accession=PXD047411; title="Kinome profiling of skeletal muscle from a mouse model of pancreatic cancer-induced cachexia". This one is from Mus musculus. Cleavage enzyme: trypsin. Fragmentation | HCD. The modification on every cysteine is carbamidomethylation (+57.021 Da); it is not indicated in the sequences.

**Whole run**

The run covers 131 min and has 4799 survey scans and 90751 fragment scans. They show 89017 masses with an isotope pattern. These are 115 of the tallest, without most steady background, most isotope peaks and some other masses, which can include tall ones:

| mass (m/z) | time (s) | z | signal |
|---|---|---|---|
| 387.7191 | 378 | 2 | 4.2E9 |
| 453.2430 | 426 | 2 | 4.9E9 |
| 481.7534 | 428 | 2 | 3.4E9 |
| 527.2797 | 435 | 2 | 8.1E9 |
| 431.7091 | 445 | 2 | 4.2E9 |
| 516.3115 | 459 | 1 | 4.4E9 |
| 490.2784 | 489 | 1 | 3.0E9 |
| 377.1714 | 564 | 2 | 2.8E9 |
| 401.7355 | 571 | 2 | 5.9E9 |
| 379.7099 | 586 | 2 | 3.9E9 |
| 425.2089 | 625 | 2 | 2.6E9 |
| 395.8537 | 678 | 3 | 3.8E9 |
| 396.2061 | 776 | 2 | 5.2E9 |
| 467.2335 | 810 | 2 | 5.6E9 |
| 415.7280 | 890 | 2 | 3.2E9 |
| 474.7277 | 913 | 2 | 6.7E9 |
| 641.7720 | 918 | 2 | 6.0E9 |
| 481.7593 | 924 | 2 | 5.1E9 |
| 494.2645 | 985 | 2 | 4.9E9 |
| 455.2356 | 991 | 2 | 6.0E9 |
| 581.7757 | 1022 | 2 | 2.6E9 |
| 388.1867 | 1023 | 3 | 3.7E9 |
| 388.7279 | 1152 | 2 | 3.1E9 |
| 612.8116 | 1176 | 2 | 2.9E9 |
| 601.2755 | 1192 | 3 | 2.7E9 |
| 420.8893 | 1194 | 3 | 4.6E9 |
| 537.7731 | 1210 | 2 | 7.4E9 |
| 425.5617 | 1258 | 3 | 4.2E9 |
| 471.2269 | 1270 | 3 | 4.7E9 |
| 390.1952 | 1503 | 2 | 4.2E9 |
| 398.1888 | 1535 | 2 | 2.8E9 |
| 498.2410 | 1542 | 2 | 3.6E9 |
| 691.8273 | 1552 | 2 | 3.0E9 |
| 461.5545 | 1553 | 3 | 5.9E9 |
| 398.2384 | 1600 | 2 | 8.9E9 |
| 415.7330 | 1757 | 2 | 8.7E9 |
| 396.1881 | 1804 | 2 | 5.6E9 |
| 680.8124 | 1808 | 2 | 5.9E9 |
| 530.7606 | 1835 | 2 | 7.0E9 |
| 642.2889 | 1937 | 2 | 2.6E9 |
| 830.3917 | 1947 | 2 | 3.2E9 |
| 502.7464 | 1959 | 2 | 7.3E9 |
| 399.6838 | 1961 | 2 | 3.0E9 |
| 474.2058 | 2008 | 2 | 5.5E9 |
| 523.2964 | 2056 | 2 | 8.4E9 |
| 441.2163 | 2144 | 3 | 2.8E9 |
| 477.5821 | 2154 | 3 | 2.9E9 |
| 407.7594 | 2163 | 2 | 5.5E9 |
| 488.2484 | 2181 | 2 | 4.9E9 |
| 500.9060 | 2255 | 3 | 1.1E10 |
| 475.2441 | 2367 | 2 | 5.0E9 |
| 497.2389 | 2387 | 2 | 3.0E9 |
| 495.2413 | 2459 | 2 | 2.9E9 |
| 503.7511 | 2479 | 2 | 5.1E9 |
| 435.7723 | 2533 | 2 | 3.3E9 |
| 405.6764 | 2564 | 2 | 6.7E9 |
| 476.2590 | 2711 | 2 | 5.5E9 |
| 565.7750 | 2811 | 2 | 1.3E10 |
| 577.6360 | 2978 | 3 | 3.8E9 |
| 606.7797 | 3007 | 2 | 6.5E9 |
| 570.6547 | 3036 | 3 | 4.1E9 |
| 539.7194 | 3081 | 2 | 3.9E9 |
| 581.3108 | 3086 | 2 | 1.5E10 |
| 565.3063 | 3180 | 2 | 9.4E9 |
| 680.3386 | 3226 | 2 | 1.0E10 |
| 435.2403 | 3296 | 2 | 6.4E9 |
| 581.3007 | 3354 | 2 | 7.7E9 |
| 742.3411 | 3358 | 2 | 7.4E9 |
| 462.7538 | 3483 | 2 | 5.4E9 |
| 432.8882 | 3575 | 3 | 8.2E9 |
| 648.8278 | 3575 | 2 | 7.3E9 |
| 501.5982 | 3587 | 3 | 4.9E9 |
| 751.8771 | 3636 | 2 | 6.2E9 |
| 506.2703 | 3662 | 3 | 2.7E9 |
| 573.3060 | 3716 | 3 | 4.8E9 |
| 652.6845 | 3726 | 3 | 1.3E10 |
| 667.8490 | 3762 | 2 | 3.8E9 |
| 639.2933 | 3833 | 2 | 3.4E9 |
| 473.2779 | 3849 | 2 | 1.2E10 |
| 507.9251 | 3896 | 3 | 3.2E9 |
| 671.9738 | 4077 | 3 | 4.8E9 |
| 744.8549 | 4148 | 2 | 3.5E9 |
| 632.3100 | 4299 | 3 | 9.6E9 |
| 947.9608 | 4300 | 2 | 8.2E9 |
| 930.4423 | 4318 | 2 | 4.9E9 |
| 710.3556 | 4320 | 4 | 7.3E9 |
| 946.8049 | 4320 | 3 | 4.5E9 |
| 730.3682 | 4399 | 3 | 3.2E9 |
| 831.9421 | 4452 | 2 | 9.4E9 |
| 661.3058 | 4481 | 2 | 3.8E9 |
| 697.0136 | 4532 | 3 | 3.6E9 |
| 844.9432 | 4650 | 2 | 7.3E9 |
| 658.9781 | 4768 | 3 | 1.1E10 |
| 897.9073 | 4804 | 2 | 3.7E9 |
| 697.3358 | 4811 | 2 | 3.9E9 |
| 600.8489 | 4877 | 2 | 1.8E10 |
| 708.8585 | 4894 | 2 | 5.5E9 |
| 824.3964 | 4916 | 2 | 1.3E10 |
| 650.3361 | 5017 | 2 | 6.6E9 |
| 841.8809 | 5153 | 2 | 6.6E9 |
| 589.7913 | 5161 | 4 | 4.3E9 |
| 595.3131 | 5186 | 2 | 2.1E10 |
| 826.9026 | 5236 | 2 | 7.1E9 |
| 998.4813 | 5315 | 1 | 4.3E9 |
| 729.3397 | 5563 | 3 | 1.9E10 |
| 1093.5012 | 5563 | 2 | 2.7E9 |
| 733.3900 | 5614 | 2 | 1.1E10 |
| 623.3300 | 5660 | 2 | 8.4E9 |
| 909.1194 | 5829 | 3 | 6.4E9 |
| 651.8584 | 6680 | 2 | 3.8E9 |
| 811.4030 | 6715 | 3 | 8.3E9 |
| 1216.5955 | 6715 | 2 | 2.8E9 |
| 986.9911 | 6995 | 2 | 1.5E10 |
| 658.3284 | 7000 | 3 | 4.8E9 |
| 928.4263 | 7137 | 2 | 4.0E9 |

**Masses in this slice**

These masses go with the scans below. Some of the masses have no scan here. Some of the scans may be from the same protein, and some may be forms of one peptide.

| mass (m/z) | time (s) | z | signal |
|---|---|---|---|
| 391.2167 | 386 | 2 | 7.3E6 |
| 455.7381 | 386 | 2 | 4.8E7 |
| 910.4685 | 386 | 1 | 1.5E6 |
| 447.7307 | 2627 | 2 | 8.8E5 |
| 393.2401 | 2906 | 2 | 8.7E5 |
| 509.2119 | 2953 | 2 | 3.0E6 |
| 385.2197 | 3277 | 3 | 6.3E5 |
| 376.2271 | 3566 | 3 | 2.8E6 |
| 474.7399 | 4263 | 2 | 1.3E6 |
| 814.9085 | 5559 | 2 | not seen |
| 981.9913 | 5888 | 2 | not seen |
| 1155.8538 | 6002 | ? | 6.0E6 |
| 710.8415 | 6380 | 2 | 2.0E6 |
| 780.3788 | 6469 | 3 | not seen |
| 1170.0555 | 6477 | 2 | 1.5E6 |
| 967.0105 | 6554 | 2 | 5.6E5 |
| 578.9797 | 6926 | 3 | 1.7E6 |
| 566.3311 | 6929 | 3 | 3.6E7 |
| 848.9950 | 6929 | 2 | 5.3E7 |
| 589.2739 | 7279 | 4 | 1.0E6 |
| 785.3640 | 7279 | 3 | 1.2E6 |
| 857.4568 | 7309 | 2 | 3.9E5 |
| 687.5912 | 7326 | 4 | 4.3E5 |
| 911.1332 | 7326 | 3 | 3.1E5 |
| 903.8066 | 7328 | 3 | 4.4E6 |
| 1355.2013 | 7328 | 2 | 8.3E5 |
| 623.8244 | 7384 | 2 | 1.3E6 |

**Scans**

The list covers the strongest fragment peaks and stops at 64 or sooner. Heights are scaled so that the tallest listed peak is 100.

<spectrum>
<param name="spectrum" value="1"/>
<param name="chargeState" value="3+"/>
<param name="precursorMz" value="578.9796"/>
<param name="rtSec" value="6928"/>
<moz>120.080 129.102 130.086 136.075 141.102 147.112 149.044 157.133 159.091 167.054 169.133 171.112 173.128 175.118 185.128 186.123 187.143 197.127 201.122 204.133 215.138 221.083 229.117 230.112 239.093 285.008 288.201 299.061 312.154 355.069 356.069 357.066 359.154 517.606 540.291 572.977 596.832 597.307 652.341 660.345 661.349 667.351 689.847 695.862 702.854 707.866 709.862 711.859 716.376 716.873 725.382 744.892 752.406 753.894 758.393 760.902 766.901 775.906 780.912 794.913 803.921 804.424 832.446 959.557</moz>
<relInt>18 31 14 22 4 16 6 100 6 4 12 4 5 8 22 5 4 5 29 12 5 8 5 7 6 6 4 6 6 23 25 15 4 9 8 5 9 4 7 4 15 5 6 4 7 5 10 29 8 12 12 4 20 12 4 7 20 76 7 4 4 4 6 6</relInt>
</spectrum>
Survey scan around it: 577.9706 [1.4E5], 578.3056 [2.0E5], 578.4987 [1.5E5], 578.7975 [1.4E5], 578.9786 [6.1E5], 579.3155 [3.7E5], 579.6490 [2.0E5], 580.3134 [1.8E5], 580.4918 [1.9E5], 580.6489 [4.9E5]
Annotated peaks: nothing assigned
Best candidate: no reliable match

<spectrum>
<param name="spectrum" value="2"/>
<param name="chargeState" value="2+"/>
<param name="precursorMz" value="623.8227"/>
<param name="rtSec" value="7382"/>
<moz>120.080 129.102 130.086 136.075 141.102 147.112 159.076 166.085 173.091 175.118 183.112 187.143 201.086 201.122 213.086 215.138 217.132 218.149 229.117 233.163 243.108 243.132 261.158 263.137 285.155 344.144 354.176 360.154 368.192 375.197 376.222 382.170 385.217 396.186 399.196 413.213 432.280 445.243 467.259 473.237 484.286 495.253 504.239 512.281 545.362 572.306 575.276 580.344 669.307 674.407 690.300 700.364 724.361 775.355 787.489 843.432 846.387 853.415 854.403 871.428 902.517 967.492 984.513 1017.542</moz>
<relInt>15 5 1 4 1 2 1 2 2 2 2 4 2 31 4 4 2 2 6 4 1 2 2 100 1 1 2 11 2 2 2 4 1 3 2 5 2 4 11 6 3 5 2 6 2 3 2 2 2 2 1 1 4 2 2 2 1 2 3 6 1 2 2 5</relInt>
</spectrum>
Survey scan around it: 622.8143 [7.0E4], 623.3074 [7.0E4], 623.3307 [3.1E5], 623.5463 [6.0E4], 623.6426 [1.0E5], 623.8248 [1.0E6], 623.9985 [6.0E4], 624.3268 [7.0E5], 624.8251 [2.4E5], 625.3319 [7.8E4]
Annotated peaks: 263.137 is y2, 120.080 is F immonium, 360.154 is int PDF, 473.237 is int LPDF, 871.428 is b9, 512.281 is b6, 495.253 is b6-NH3, 129.102 is a2, 382.170 is b5-NH3, 213.086 is int PD, 233.163 is int FL-CO, 724.361 is b8, 854.403 is b9-NH3, 484.286 is a6, 967.492 is b10-NH3, 261.158 is int FL, 843.432 is a9, 984.513 is b10, 853.415 is b9-H2O, 376.222 is y3, 399.196 is b5, 166.085 is y1, 285.155 is b4, 243.108 is int AGN
Best candidate: VGAGNLPDFLPF
Confidence in the match: very high
From: Cullin-associated NEDD8-dissociated protein 2 (Cand2, Q6ZQ73)

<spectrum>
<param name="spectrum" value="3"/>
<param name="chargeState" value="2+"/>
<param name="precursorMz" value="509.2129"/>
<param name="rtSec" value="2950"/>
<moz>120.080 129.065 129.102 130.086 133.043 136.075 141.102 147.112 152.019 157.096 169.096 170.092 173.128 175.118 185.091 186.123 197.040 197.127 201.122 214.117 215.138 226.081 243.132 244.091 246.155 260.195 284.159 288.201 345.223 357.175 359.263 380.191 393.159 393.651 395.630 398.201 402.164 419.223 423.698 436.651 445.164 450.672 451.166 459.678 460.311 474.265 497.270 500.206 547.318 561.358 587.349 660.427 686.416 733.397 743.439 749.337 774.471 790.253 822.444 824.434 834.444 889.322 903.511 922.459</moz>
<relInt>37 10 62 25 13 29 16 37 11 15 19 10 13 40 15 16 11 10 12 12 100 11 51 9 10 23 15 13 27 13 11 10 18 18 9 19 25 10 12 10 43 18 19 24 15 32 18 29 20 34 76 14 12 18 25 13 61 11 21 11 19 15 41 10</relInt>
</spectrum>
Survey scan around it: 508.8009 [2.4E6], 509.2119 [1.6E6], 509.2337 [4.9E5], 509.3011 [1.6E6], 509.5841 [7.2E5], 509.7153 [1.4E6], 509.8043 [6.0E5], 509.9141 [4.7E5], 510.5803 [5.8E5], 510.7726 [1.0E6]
Annotated peaks: nothing assigned
Best candidate: no reliable match
Seems to contain ions of: IENVTTVLK (2+), giving 147.112 is y1, 243.132 is b2, 260.195 is y2, 357.175 is b3, 359.263 is y3, 460.311 is y4, 561.358 is y5, 660.427 is y6, 774.471 is y7, 903.511 is y8

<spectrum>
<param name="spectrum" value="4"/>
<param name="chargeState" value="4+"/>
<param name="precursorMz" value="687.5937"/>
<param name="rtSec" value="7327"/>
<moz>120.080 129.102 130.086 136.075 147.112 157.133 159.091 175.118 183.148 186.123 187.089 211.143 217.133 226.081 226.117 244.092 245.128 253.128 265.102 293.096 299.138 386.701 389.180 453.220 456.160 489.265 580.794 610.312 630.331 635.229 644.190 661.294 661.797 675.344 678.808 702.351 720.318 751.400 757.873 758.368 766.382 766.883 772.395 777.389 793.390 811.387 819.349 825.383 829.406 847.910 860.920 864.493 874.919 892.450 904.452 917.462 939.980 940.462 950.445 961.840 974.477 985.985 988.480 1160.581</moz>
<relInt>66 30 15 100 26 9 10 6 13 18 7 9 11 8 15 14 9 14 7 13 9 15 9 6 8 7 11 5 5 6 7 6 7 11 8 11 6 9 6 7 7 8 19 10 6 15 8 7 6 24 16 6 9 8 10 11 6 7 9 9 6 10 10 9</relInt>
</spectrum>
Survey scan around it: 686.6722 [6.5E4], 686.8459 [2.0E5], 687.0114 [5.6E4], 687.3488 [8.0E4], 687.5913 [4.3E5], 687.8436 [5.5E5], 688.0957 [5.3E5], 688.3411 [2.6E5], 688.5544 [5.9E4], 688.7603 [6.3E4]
Annotated peaks: nothing assigned
Best candidate: unassigned

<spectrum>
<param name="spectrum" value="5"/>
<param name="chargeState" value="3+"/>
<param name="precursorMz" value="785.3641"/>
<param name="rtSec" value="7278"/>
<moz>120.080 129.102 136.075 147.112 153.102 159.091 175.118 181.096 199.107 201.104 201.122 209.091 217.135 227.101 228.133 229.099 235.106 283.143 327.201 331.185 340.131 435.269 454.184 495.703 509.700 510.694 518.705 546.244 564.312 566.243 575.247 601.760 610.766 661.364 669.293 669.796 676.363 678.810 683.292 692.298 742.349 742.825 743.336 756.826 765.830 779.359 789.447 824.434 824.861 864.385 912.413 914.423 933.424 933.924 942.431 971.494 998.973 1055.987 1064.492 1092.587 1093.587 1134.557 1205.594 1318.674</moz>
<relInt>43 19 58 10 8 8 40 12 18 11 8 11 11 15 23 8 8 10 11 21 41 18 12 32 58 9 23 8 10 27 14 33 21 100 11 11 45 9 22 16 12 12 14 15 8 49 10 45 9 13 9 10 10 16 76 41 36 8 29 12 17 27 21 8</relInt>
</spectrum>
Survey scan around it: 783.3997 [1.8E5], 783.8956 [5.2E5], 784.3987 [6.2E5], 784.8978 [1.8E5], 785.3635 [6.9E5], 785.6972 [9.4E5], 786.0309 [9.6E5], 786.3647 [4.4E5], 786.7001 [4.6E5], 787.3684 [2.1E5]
Annotated peaks: 661.364 is y5, 942.431 is y15^2+, 136.075 is Y immonium, 779.359 is precursor-H2O^3+, 824.434 is y6, 120.080 is F immonium, 971.494 is y7, 340.131 is b3-H2O, 175.118 is y1, 998.973 is y16^2+, 1064.492 is y17^2+, 1134.557 is y8, 331.185 is y5^2+, 1205.594 is y9, 199.107 is a2, 435.269 is y3, 933.924 is y15-NH3^2+, 227.101 is b2, 743.336 is y11^2+, 864.385 is y13^2+, 742.349 is y18^3+, 209.091 is b2-H2O, 201.104 is int PM-CO, 564.312 is y4, 933.424 is y15-H2O^2+, 229.099 is int PM, 235.106 is int AY, 1055.987 is y17-NH3^2+, 1318.674 is y10
Best candidate: EPMIGVNQELAYFYPELFR with a calcium ion in place of two protons (+37.947 Da) (unlocalised)
Confidence in the match: high
From: Alpha-S1-casein (CSN1S1, P02662, Bos taurus), a common contaminant

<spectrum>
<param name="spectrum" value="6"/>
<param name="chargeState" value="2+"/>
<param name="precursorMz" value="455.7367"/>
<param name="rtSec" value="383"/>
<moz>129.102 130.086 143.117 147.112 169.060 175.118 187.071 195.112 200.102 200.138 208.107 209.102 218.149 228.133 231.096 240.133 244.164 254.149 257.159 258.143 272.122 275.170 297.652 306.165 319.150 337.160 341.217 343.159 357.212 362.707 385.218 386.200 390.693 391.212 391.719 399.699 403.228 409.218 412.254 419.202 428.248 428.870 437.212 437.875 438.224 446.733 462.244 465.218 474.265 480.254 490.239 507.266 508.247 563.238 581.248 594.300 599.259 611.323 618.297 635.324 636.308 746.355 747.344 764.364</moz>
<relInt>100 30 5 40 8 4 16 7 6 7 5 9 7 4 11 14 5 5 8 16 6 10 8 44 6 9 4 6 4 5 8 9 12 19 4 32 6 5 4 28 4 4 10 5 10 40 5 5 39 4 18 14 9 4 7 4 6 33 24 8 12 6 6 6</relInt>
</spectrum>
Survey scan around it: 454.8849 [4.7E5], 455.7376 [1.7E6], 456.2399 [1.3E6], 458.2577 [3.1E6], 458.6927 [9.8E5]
Annotated peaks: 129.102 is y1-H2O, 306.165 is y5^2+, 147.112 is y1, 446.733 is precursor-H2O^2+, 474.265 is y4, 611.323 is y5, 130.086 is y1-NH3, 419.202 is b4-H2O, 618.297 is b6-H2O, 490.239 is b5-H2O, 187.071 is b2, 258.143 is y2-NH3, 636.308 is b6, 437.212 is b4, 275.170 is y2, 209.102 is int HA, 508.247 is b5, 386.200 is y3-NH3, 337.160 is int HAQ, 385.218 is y3-H2O, 169.060 is b2-H2O, 257.159 is y2-H2O, 297.652 is y5-NH3^2+, 746.355 is b7-H2O, 747.344 is b7-NH3, 403.228 is y3, 200.102 is int AQ, 764.364 is b7, 465.218 is int HAQQ, 409.218 is a4, 362.707 is y6^2+, 480.254 is a5, 594.300 is y5-NH3
Best candidate: EGIHAQQK
Confidence in the match: very high
From: Alpha-S1-casein (CSN1S1, P02662, Bos taurus), a common contaminant

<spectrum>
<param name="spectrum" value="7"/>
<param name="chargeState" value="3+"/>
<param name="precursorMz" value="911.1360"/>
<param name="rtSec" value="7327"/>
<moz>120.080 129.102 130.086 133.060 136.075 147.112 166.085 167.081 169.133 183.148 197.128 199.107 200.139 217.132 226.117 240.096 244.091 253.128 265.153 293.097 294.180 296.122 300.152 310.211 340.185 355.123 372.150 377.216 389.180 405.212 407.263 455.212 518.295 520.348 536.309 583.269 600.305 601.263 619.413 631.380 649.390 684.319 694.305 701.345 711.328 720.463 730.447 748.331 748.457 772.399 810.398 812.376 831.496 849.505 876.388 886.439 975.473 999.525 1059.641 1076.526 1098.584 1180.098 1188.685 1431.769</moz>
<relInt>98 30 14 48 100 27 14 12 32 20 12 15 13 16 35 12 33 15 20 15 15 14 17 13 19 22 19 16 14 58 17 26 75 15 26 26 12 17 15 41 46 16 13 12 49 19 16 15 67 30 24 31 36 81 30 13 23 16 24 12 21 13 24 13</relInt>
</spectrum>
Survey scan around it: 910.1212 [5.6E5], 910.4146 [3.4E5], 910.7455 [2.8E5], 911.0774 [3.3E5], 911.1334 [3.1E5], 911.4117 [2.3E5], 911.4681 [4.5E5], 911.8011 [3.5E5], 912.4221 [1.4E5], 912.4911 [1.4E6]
Annotated peaks: nothing assigned
Best candidate: no reliable match

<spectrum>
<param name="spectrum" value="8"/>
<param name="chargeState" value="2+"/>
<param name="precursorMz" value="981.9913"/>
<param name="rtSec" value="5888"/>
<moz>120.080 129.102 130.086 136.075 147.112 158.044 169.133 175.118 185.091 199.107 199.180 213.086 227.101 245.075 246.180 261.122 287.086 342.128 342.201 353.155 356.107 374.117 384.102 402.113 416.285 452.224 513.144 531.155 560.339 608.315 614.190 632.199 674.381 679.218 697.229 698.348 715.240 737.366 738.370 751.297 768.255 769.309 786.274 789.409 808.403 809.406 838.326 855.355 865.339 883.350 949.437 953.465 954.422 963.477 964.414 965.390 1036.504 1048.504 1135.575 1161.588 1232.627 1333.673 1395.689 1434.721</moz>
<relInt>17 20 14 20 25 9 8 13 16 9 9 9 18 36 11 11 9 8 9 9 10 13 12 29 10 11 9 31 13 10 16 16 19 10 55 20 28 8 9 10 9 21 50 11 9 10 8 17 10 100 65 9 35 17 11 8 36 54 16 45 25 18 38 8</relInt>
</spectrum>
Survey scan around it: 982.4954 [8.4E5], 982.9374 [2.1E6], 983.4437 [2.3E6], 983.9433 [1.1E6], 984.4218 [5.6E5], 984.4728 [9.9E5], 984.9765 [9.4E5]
Annotated peaks: 1395.689 is y13, 1036.504 is y10, 136.075 is Y immonium, 698.348 is y13^2+, 1135.575 is y11, 175.118 is y1, 342.201 is b3, 199.180 is a2
Best candidate: LLDPEPYVGEMSTATLAR
Confidence in the match: high
From: Cullin-associated NEDD8-dissociated protein 2 (Cand2, Q6ZQ73)

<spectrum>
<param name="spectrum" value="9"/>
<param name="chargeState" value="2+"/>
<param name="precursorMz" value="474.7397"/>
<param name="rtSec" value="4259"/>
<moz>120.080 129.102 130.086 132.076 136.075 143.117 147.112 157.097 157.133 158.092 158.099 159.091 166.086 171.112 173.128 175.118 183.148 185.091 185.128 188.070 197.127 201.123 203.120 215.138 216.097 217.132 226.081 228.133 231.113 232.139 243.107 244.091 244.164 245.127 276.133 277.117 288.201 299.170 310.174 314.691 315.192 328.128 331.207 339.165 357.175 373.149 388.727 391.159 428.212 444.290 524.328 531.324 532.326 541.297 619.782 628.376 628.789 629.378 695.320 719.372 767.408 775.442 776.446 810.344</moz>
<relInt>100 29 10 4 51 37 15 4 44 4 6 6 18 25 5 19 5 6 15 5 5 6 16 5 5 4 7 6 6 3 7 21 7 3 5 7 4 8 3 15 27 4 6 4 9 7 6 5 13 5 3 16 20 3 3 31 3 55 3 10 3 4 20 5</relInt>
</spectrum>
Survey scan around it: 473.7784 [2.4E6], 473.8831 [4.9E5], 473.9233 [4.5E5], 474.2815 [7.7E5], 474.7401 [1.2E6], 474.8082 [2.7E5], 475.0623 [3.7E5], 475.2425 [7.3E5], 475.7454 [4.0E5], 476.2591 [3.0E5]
Annotated peaks: 120.080 is F immonium, 157.133 is a2, 166.086 is y1, 185.128 is b2, 428.212 is b4, 357.175 is int LNE, 299.170 is b3, 277.117 is y2-NH3, 276.133 is y2-H2O, 391.159 is y3-NH3, 339.165 is int LNE-H2O, 541.297 is b5
Best candidate: ALNEINQF
Confidence in the match: moderate
From: Alpha-S2-casein (CSN1S2, P02663, Bos taurus), a common contaminant, if the peptide is right

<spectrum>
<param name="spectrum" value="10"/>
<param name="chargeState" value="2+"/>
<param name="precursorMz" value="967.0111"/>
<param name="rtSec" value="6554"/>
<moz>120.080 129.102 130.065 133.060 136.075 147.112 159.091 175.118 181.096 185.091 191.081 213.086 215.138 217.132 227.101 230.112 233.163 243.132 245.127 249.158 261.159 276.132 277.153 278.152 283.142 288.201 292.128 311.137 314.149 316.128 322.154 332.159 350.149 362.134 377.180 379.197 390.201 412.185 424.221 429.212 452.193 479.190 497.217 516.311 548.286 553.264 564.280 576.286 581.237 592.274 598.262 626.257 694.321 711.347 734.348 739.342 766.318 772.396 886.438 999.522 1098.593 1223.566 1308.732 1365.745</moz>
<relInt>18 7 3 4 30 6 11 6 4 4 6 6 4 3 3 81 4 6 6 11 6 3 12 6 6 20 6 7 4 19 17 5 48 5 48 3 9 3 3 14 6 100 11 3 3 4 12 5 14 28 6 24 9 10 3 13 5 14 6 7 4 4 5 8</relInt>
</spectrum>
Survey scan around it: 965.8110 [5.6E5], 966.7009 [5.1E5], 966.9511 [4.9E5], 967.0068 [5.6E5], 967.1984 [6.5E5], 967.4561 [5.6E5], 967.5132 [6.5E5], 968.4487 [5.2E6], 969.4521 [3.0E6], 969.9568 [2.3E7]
Annotated peaks: 136.075 is Y immonium, 772.396 is y6, 277.153 is b2, 159.091 is W immonium, 249.158 is a2, 1365.745 is y12, 129.102 is y1-H2O, 999.522 is y8, 147.112 is y1, 886.438 is y7, 1308.732 is y11, 1098.593 is y9
Best candidate: YLYQGPIVLNPWDQVK
Confidence in the match: high
From: Alpha-S2-casein (CSN1S2, P02663, Bos taurus), a common contaminant

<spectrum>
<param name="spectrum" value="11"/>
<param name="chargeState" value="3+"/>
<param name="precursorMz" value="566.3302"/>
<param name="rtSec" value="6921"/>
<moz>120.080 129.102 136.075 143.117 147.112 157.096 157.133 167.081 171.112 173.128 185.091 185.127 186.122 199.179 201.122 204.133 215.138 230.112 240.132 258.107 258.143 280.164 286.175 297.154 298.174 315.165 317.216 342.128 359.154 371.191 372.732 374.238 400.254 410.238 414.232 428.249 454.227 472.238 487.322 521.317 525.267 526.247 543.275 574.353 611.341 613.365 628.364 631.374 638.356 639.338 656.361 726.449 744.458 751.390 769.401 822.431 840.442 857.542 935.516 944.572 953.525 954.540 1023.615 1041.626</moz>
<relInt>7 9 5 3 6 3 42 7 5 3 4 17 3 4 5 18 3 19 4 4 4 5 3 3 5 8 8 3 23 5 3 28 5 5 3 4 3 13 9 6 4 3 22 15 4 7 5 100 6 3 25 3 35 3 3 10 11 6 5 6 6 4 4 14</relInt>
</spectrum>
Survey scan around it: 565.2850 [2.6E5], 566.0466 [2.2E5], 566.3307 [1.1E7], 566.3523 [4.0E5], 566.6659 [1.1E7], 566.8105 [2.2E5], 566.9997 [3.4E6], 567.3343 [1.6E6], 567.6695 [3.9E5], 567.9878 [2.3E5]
Annotated peaks: 631.374 is y7, 157.133 is a2, 744.458 is y8, 374.238 is y4, 656.361 is b6, 359.154 is int TQE, 543.275 is b5, 230.112 is int TQ, 204.133 is y2, 185.127 is b2, 574.353 is y6, 1041.626 is y11, 472.238 is int ITQE, 840.442 is b8, 822.431 is b8-H2O, 487.322 is y5, 129.102 is y1-H2O, 317.216 is y3, 315.165 is int GSIG, 167.081 is int PS-H2O, 613.365 is y7-H2O, 953.525 is b9, 147.112 is y1, 944.572 is y10, 857.542 is y9, 521.317 is y11^2+, 298.174 is int LPS, 201.122 is int SL, 371.191 is int QEL, 628.364 is a6, 935.516 is b9-H2O, 280.164 is int LPS-H2O, 171.112 is int LG, 258.107 is int QE, 1023.615 is y11-H2O, 525.267 is b5-H2O, 258.143 is int LGS, 185.091 is int PS, 240.132 is int LGS-H2O, 143.117 is int LG-CO, 372.732 is y8^2+, 414.232 is b4, 639.338 is b6-NH3, 286.175 is b3, 186.122 is y2-H2O, 215.138 is int IT, 173.128 is int SL-CO, 157.096 is int PS-CO, 726.449 is y8-H2O, 526.247 is b5-NH3
Best candidate: AITQELPSLLGSIGLGK
Confidence in the match: very high
From: Sarcalumenin (Srl, Q7TQ48)

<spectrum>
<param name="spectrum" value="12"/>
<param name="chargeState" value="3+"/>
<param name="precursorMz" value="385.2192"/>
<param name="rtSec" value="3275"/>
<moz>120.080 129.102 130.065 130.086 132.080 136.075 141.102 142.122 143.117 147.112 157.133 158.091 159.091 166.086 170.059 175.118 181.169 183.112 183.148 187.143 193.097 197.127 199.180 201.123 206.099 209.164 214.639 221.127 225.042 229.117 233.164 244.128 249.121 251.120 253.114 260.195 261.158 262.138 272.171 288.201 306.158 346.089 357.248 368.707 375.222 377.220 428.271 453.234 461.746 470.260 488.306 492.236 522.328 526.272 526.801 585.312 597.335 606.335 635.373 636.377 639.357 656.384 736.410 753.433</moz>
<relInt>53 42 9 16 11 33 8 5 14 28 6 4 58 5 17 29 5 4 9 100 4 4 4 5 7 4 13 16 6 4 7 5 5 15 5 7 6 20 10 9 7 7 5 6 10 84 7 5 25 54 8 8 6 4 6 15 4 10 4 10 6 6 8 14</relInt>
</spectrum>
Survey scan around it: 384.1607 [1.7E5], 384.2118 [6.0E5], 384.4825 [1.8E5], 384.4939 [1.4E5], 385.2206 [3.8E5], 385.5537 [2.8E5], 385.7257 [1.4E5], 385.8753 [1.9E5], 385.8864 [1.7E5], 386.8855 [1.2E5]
Annotated peaks: 187.143 is a2, 377.220 is y6^2+, 159.091 is W immonium, 470.260 is y7^2+, 175.118 is y1, 461.746 is y7-NH3^2+, 753.433 is y6, 214.639 is y3^2+, 272.171 is y2, 736.410 is y6-NH3, 428.271 is y3, 656.384 is y5, 368.707 is y6-NH3^2+, 639.357 is y5-NH3, 526.801 is y8^2+, 201.123 is int LD-CO, 158.091 is y1-NH3, 526.272 is y4-NH3, 229.117 is int LD, 197.127 is b2-H2O
Best candidate: TLWPLDRPR
Confidence in the match: very high
From: Cullin-associated NEDD8-dissociated protein 2 (Cand2, Q6ZQ73)

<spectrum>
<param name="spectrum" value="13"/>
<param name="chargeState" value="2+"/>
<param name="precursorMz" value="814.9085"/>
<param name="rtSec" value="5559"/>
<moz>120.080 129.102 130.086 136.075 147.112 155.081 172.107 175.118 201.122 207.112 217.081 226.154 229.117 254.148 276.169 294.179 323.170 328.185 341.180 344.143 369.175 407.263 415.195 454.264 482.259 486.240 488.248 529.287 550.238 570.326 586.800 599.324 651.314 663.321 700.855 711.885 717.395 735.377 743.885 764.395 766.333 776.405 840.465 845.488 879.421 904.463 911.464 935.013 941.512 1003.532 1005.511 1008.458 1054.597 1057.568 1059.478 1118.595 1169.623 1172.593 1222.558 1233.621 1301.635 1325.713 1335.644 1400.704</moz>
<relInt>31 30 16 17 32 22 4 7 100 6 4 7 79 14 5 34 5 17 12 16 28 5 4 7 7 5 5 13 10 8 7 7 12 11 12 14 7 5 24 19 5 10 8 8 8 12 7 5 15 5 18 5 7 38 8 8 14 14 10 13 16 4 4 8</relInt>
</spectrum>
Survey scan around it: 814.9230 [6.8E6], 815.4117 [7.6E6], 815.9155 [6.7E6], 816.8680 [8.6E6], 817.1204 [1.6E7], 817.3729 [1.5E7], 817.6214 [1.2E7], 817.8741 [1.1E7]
Annotated peaks: 201.122 is a2, 229.117 is b2, 1057.568 is y8, 294.179 is y2, 147.112 is y1, 120.080 is F immonium, 129.102 is y1-H2O, 764.395 is int PDKFYI, 136.075 is Y immonium, 328.185 is b3, 130.086 is y1-NH3, 344.143 is int VED, 1301.635 is y10, 1172.593 is y9, 529.287 is y8^2+, 651.314 is int PDKFY, 700.855 is y11^2+, 341.180 is int PDK, 1222.558 is b10, 1400.704 is y11, 845.488 is y6, 570.326 is y4, 717.395 is y5, 586.800 is y9^2+, 407.263 is y3, 488.248 is int PDKF, 276.169 is y2-H2O, 1335.644 is b11
Best candidate: DIVEDPDKFYIFK
Confidence in the match: very high
From: Sarcalumenin (Srl, Q7TQ48)

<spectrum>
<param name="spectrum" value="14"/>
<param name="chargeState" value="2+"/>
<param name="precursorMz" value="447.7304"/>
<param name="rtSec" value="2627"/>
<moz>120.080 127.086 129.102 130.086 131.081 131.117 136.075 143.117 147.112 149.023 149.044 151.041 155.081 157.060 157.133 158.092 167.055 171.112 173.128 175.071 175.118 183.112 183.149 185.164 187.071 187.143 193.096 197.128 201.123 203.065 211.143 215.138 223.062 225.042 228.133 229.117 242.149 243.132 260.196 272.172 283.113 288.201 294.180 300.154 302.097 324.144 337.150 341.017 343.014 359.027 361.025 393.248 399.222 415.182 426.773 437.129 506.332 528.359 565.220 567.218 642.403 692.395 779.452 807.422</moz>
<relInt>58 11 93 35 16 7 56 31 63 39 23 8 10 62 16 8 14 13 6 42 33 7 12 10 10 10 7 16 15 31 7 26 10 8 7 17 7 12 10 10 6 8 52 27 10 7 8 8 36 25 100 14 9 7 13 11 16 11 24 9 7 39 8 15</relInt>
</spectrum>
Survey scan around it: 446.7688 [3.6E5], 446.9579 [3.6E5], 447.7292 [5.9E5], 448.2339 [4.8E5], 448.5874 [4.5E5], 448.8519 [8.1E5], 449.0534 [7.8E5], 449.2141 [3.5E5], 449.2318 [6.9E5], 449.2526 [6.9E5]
Annotated peaks: 129.102 is y1-H2O, 147.112 is y1, 120.080 is F immonium, 294.180 is y2, 175.071 is a2, 692.395 is y6, 130.086 is y1-NH3, 203.065 is b2, 300.154 is int GEL, 506.332 is y4, 807.422 is y7, 393.248 is y3, 302.097 is int DGE, 399.222 is int GELV, 415.182 is int DGEL
Best candidate: SDGELVFK
Confidence in the match: very high
From: Sarcalumenin (Srl, Q7TQ48)

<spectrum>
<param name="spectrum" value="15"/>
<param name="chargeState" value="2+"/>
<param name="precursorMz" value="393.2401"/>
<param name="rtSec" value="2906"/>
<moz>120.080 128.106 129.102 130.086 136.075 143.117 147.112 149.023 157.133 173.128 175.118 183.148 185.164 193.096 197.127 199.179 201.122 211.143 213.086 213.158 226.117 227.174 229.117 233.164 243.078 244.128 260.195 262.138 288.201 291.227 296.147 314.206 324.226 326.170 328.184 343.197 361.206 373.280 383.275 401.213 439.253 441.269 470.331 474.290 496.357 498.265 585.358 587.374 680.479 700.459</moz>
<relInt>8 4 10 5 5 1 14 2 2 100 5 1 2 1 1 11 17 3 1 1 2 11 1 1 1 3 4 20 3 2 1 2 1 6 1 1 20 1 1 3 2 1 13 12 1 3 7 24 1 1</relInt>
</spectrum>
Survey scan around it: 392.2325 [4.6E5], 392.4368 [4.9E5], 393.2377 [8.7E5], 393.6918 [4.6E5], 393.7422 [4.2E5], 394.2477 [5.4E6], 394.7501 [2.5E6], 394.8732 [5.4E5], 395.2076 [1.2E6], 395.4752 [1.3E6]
Annotated peaks: 173.128 is a2, 201.122 is b2, 147.112 is y1, 470.331 is y4, 199.179 is int LL-CO, 227.174 is int LL, 129.102 is y1-H2O, 585.358 is y5, 326.170 is int IDP, 130.086 is y1-NH3, 260.195 is y2, 211.143 is int PL, 439.253 is int IDPL, 213.086 is int DP, 324.226 is int PLL, 183.148 is int PL-CO, 373.280 is y3, 229.117 is int ID
Best candidate: SIDPLLK
Confidence in the match: very high
From: Cullin-associated NEDD8-dissociated protein 2 (Cand2, Q6ZQ73)

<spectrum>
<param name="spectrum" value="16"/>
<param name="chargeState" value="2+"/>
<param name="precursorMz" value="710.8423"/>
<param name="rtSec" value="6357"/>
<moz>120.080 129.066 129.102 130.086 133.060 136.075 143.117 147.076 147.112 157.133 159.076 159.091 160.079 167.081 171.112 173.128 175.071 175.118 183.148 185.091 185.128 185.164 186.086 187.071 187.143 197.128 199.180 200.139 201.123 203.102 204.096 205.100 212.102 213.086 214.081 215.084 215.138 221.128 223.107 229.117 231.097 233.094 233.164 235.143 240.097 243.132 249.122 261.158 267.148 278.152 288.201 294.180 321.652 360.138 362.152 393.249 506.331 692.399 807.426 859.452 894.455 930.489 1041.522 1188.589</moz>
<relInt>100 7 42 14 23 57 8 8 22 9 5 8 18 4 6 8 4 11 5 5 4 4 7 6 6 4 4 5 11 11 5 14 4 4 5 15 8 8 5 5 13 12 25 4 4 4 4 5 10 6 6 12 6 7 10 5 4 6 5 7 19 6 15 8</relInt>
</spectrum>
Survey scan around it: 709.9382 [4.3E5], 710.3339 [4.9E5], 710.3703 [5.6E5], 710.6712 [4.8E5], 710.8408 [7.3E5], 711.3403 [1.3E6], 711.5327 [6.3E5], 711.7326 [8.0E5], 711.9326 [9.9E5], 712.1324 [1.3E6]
Relative to scan 14, the neutral mass is about 526.22 Da heavier. Shared peaks include that scan's y1, y2, y3, y4, y6 and y7.
Annotated peaks: 120.080 is F immonium, 129.102 is y1-H2O, 147.112 is y1, 894.455 is y8, 215.084 is b2-H2O, 1041.522 is y9, 205.100 is a2, 130.086 is y1-NH3, 233.094 is b2, 294.180 is y2, 362.152 is b3-H2O, 1188.589 is y10, 692.399 is y6, 807.426 is y7, 393.249 is y3, 506.331 is y4
Best candidate: MTFFSDGELVFK
Confidence in the match: very high
From: Sarcalumenin (Srl, Q7TQ48)

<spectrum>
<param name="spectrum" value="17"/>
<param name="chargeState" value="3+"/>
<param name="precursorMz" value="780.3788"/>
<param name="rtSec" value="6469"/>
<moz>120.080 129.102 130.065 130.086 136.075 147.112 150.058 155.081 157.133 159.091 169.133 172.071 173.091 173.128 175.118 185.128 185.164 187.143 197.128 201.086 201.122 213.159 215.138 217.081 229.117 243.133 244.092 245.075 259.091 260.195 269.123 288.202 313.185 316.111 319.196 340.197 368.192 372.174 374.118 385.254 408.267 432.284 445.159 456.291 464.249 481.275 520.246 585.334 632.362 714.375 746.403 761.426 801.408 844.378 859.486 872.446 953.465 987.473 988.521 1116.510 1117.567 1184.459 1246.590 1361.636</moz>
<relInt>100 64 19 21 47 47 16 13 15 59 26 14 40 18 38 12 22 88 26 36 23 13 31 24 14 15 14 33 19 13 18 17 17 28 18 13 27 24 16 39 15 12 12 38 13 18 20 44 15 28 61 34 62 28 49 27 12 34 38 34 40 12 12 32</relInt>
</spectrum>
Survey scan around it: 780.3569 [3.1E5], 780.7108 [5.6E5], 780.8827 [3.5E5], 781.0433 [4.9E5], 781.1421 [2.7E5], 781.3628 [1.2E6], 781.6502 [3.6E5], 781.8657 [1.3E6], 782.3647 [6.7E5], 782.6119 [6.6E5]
Annotated peaks: 801.408 is y7, 159.091 is W immonium, 585.334 is y5, 385.254 is y3, 175.118 is y1, 456.291 is y4, 987.473 is y9, 1116.510 is y10, 714.375 is y6, 368.192 is b4, 872.446 is y8, 481.275 is b5, 269.123 is b3, 313.185 is int IAQ, 288.202 is y2, 172.071 is b2, 340.197 is a4, 464.249 is b5-NH3
Best candidate: GNPVIAQWEEVEDASEEAPLR
Confidence in the match: high
From: a variant or close relative of Sarcalumenin (Srl, Q7TQ48)
Probably mixed in: AEDEEEINAELTAK (2+), giving 147.112 is y1, 201.086 is b2, 316.111 is b3, 319.196 is y3, 632.362 is y6, 746.403 is y7, 859.486 is y8, 988.521 is y9, 1117.567 is y10, 1361.636 is y12

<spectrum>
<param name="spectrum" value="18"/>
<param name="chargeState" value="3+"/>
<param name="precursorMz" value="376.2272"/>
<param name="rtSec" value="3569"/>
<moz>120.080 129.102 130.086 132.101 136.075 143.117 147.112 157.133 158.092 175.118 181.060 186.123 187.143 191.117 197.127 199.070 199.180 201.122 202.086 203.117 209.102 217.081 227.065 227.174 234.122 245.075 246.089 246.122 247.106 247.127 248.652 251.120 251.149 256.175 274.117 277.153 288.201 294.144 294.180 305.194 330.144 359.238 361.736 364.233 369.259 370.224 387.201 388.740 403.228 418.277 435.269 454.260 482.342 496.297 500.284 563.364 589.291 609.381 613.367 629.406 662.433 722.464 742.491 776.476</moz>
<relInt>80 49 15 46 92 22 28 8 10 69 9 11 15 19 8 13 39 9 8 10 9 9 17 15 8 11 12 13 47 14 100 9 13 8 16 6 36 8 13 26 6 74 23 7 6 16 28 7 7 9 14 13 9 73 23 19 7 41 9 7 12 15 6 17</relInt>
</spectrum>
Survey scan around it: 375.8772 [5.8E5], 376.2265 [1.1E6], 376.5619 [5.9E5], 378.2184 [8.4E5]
Annotated peaks: 248.652 is y4^2+, 136.075 is Y immonium, 359.238 is y3, 496.297 is y4, 175.118 is y1, 609.381 is y5, 199.180 is int LL-CO, 288.201 is y2, 387.201 is b3-H2O, 305.194 is y5^2+, 361.736 is y6^2+, 500.284 is b4-H2O, 370.224 is precursor-H2O^3+, 274.117 is b2-H2O, 227.174 is int LL, 722.464 is y6, 435.269 is int LLHA, 251.149 is int LH, 158.092 is y1-NH3, 418.277 is y7^2+, 613.367 is b5-H2O, 209.102 is int HA, 364.233 is int LLH, 277.153 is int YL
Best candidate: QYLLLHALR
Confidence in the match: very high
From: Cullin-associated NEDD8-dissociated protein 2 (Cand2, Q6ZQ73)

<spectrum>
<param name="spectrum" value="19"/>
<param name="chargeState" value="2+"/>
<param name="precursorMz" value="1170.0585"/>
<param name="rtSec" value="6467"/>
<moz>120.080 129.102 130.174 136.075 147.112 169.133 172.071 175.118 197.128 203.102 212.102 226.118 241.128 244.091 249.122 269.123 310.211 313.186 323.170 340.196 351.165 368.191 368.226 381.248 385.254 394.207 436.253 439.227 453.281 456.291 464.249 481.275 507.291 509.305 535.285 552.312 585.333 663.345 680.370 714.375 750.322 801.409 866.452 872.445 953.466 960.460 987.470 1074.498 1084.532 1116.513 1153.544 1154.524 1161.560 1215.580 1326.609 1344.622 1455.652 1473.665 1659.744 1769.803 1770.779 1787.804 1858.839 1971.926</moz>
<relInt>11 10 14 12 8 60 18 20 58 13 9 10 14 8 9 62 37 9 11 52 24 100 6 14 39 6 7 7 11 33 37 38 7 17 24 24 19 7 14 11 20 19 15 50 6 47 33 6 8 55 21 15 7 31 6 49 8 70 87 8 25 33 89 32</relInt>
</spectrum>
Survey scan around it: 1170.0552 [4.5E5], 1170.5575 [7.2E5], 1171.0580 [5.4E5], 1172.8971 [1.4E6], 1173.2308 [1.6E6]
Same neutral mass as scan 17, in a different charge state and at about the same time. Recurring here: scan 17's y3, y4, y5, y6, y7, y8, y9 and y10.
Annotated peaks: 368.191 is b4, 1858.839 is y16, 1659.744 is y14, 1473.665 is y13, 269.123 is b3, 169.133 is int PV-CO, 197.128 is int PV, 1116.513 is y10, 340.196 is a4, 872.445 is y8, 1344.622 is y12, 385.254 is y3, 481.275 is b5, 464.249 is b5-NH3, 310.211 is int PVI, 456.291 is y4, 987.470 is y9, 1787.804 is y15, 1971.926 is y17, 1215.580 is y11, 1770.779 is y15-NH3, 535.285 is b6-NH3, 351.165 is b4-NH3, 552.312 is b6, 175.118 is y1, 801.409 is y7, 585.333 is y5, 172.071 is b2, 509.305 is int PVIAQ, 866.452 is b8, 381.248 is int PVIA, 680.370 is b7, 241.128 is a3, 714.375 is y6, 453.281 is a5, 313.186 is int IAQ, 212.102 is int NP, 1084.532 is y19^2+, 1769.803 is y15-H2O, 1455.652 is y13-H2O, 663.345 is b7-NH3, 368.226 is y3-NH3, 1326.609 is y12-H2O
Best candidate: GNPVIAQWEEVEDASEEAPLR
Confidence in the match: very high
From: a variant or close relative of Sarcalumenin (Srl, Q7TQ48)

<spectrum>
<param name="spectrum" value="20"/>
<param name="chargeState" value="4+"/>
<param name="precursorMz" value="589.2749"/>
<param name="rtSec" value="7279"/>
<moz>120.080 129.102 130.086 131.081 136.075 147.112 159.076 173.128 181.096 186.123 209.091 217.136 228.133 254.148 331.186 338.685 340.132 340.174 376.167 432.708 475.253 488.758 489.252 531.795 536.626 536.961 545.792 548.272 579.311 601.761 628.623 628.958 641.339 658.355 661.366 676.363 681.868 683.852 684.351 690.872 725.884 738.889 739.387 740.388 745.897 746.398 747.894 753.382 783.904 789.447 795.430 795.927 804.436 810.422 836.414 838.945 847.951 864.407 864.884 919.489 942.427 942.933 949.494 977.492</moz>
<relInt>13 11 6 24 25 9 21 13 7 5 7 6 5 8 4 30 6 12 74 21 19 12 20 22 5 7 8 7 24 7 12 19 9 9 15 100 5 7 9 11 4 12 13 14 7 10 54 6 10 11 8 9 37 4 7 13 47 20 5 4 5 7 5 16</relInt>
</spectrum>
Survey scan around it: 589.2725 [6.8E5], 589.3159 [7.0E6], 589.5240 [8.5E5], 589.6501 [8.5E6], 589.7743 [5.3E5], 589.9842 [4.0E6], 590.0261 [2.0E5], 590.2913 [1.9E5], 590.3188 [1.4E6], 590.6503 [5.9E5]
Annotated peaks: nothing assigned
Best candidate: no reliable match

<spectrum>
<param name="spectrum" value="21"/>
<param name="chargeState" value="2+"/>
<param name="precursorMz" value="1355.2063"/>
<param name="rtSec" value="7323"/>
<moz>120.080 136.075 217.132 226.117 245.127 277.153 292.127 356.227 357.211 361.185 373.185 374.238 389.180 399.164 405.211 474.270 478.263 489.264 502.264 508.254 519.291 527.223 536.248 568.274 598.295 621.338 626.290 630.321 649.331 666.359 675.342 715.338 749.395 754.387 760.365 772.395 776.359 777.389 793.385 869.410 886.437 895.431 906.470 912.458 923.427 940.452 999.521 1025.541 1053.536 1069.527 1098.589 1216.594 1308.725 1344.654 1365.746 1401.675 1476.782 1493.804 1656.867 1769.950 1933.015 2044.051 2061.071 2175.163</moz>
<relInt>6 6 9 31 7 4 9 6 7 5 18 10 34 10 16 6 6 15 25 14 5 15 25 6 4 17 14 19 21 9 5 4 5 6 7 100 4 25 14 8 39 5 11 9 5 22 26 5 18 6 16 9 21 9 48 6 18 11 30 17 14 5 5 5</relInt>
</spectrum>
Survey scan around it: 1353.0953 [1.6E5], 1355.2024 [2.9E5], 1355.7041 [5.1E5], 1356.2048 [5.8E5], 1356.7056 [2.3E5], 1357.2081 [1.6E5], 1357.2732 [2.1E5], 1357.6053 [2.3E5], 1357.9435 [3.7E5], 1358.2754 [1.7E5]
Compared with scan 10, the neutral mass is about 776.39 Da heavier. Recurring here: that scan's y6, y7, y8, y9, y11 and y12. Shifted by that mass: that scan's b2 to 1053.536 (b8 here).
Annotated peaks: 772.395 is y6, 1365.746 is y12, 886.437 is y7, 389.180 is int PQY, 226.117 is int PQ, 1656.867 is y14, 999.521 is y8, 502.264 is int PQYL, 777.389 is b6, 536.248 is b4, 940.452 is b7, 1308.725 is y11, 649.331 is b5, 630.321 is int PQYLQ, 373.185 is b3, 1476.782 is y13-NH3, 1053.536 is b8, 621.338 is a5, 1769.950 is y15, 405.211 is int QYL, 1098.589 is y9, 489.264 is y4, 527.223 is int PWDQ, 793.385 is int PQYLQY, 1933.015 is y16, 626.290 is int PWDQV, 508.254 is a4, 1493.804 is y13, 399.164 is int PWD, 374.238 is y3, 292.127 is int QY, 1344.654 is b10, 1216.594 is b9, 912.458 is a7, 217.132 is a2, 869.410 is y7-NH3, 245.127 is b2, 357.211 is y3-NH3, 760.365 is b6-NH3, 136.075 is Y immonium, 356.227 is y3-H2O, 568.274 is int YLQY, 1401.675 is b11, 120.080 is F immonium, 754.387 is y6-H2O, 1025.541 is a8, 2044.051 is y17-NH3, 675.342 is y5, 923.427 is b7-NH3, 749.395 is a6, 2061.071 is y17, 277.153 is int YL
Best candidate: FPQYLQYLYQGPIVLNPWDQVK
Confidence in the match: very high
From: Alpha-S2-casein (CSN1S2, P02663, Bos taurus), a common contaminant

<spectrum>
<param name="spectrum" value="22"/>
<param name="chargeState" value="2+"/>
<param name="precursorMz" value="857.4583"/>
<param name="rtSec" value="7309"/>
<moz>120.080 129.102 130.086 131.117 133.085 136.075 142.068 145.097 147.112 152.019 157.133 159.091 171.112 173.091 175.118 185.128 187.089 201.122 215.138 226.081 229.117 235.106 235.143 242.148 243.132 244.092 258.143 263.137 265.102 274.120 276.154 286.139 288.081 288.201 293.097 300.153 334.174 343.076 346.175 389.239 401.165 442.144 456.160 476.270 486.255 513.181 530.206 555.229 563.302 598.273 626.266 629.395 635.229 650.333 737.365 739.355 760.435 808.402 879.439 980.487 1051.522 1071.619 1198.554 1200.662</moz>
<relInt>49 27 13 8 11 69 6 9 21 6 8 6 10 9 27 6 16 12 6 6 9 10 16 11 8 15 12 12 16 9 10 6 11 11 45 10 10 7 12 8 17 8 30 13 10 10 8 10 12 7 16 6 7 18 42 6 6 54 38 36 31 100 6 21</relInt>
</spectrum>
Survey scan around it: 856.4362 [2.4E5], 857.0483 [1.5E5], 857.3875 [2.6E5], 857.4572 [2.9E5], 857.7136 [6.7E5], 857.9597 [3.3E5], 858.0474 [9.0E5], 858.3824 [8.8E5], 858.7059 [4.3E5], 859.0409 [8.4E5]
Annotated peaks: 1071.619 is y9, 175.118 is y1, 1200.662 is y10, 401.165 is b4, 258.143 is a3, 171.112 is b2, 286.139 is b3, 629.395 is y5, 760.435 is y6
Best candidate: LGDDLEPTLMLLLDR
Confidence in the match: very high
From: Cullin-associated NEDD8-dissociated protein 2 (Cand2, Q6ZQ73)

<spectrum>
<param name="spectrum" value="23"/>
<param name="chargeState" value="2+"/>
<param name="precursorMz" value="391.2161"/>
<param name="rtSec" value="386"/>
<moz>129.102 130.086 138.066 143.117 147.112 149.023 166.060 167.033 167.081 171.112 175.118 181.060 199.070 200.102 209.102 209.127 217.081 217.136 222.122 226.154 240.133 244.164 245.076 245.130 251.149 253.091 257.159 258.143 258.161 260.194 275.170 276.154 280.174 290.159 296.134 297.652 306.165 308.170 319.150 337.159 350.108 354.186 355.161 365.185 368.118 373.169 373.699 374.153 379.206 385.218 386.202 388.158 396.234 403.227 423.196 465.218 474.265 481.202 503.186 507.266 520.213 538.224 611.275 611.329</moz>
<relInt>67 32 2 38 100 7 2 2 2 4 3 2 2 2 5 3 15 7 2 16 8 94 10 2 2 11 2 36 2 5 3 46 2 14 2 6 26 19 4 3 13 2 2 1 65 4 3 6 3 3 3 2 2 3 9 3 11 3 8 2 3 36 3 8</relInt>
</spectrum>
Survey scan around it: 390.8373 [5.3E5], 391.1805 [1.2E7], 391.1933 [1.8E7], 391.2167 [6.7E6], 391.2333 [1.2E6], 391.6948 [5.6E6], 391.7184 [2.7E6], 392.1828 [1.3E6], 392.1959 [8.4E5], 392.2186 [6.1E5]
Against scan 6, the neutral mass is about 129.04 Da lighter. The two peak together, so the shorter may have broken off the longer in the ion source. Shared peaks include scan 6's y1, y2, y3, y4, y5 and y5^2+. Moved by the same mass: scan 6's b4 to 308.170 (b3 here), b5 to 379.206 (b4 here), b6 to 507.266 (b5 here).
Annotated peaks: 147.112 is y1, 129.102 is y1-H2O, 143.117 is a2, 258.143 is y2-NH3, 130.086 is y1-NH3, 306.165 is y5^2+, 308.170 is b3, 290.159 is b3-H2O, 474.265 is y4, 611.329 is y5, 297.652 is y5-NH3^2+, 171.112 is b2, 275.170 is y2, 379.206 is b4, 465.218 is int HAQQ, 337.159 is int HAQ, 385.218 is y3-H2O, 386.202 is y3-NH3, 403.227 is y3, 507.266 is b5, 257.159 is y2-H2O, 245.130 is b5-H2O^2+, 280.174 is a3
Best candidate: GIHAQQK
Confidence in the match: very high
From: Alpha-S1-casein (CSN1S1, P02662, Bos taurus), a common contaminant

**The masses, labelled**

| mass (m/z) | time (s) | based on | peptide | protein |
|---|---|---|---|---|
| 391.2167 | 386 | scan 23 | GIHAQQK | CSN1S1 of Bos taurus, a contaminant |
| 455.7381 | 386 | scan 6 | EGIHAQQK | CSN1S1 of Bos taurus, a contaminant |
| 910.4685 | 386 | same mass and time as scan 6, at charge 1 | EGIHAQQK | CSN1S1 of Bos taurus, a contaminant |
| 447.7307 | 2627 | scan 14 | SDGELVFK | Srl |
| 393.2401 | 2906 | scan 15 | SIDPLLK | Cand2 |
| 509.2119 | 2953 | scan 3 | unknown | - |
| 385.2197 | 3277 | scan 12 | TLWPLDRPR | Cand2 |
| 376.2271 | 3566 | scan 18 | QYLLLHALR | Cand2 |
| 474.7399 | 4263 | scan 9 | ALNEINQF (uncertain) | CSN1S2 of Bos taurus, a contaminant, if the peptide is right |
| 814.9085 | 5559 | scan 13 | DIVEDPDKFYIFK | Srl |
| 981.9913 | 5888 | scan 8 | LLDPEPYVGEMSTATLAR | Cand2 |
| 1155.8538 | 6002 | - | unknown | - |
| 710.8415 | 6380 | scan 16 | MTFFSDGELVFK | Srl |
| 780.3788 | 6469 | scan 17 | GNPVIAQWEEVEDASEEAPLR | a variant or close relative of Srl |
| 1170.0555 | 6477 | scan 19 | GNPVIAQWEEVEDASEEAPLR | a variant or close relative of Srl |
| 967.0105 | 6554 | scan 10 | YLYQGPIVLNPWDQVK | CSN1S2 of Bos taurus, a contaminant |
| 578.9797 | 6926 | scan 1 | unknown | - |
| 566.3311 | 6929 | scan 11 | AITQELPSLLGSIGLGK | Srl |
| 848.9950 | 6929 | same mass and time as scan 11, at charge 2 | AITQELPSLLGSIGLGK | Srl |
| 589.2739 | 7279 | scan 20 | unknown | - |
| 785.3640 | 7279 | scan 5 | EPMIGVNQELAYFYPELFR plus a calcium ion in place of two protons (+37.947 Da), site not determined | CSN1S1 of Bos taurus, a contaminant |
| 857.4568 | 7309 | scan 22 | LGDDLEPTLMLLLDR | Cand2 |
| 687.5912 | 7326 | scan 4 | unknown | - |
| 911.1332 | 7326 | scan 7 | unknown | - |
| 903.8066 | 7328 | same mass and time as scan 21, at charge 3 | FPQYLQYLYQGPIVLNPWDQVK | CSN1S2 of Bos taurus, a contaminant |
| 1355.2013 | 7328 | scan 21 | FPQYLQYLYQGPIVLNPWDQVK | CSN1S2 of Bos taurus, a contaminant |
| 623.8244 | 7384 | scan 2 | VGAGNLPDFLPF | Cand2 |

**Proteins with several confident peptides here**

- Scans 2, 8, 12, 15, 18 and 22: 6 peptides of Cullin-associated NEDD8-dissociated protein 2 (Cand2, Q6ZQ73). These scans cover residues 550-576, 605-619, 887-898, 910-918 and 1003-1009 of its 1235 residues.
- Scans 5, 6 and 23: 3 peptides of Alpha-S1-casein (CSN1S1, P02662, Bos taurus), a common contaminant. These scans cover residues 140-166 of its 214 residues.
- Scans 10 and 21: 2 peptides of Alpha-S2-casein (CSN1S2, P02663, Bos taurus), a common contaminant. These scans cover residues 107-128 of its 222 residues. Scan 9 may belong here too.
- Scans 11, 13, 14, 16, 17 and 19: 5 peptides of Sarcalumenin (Srl, Q7TQ48) or of its close relatives.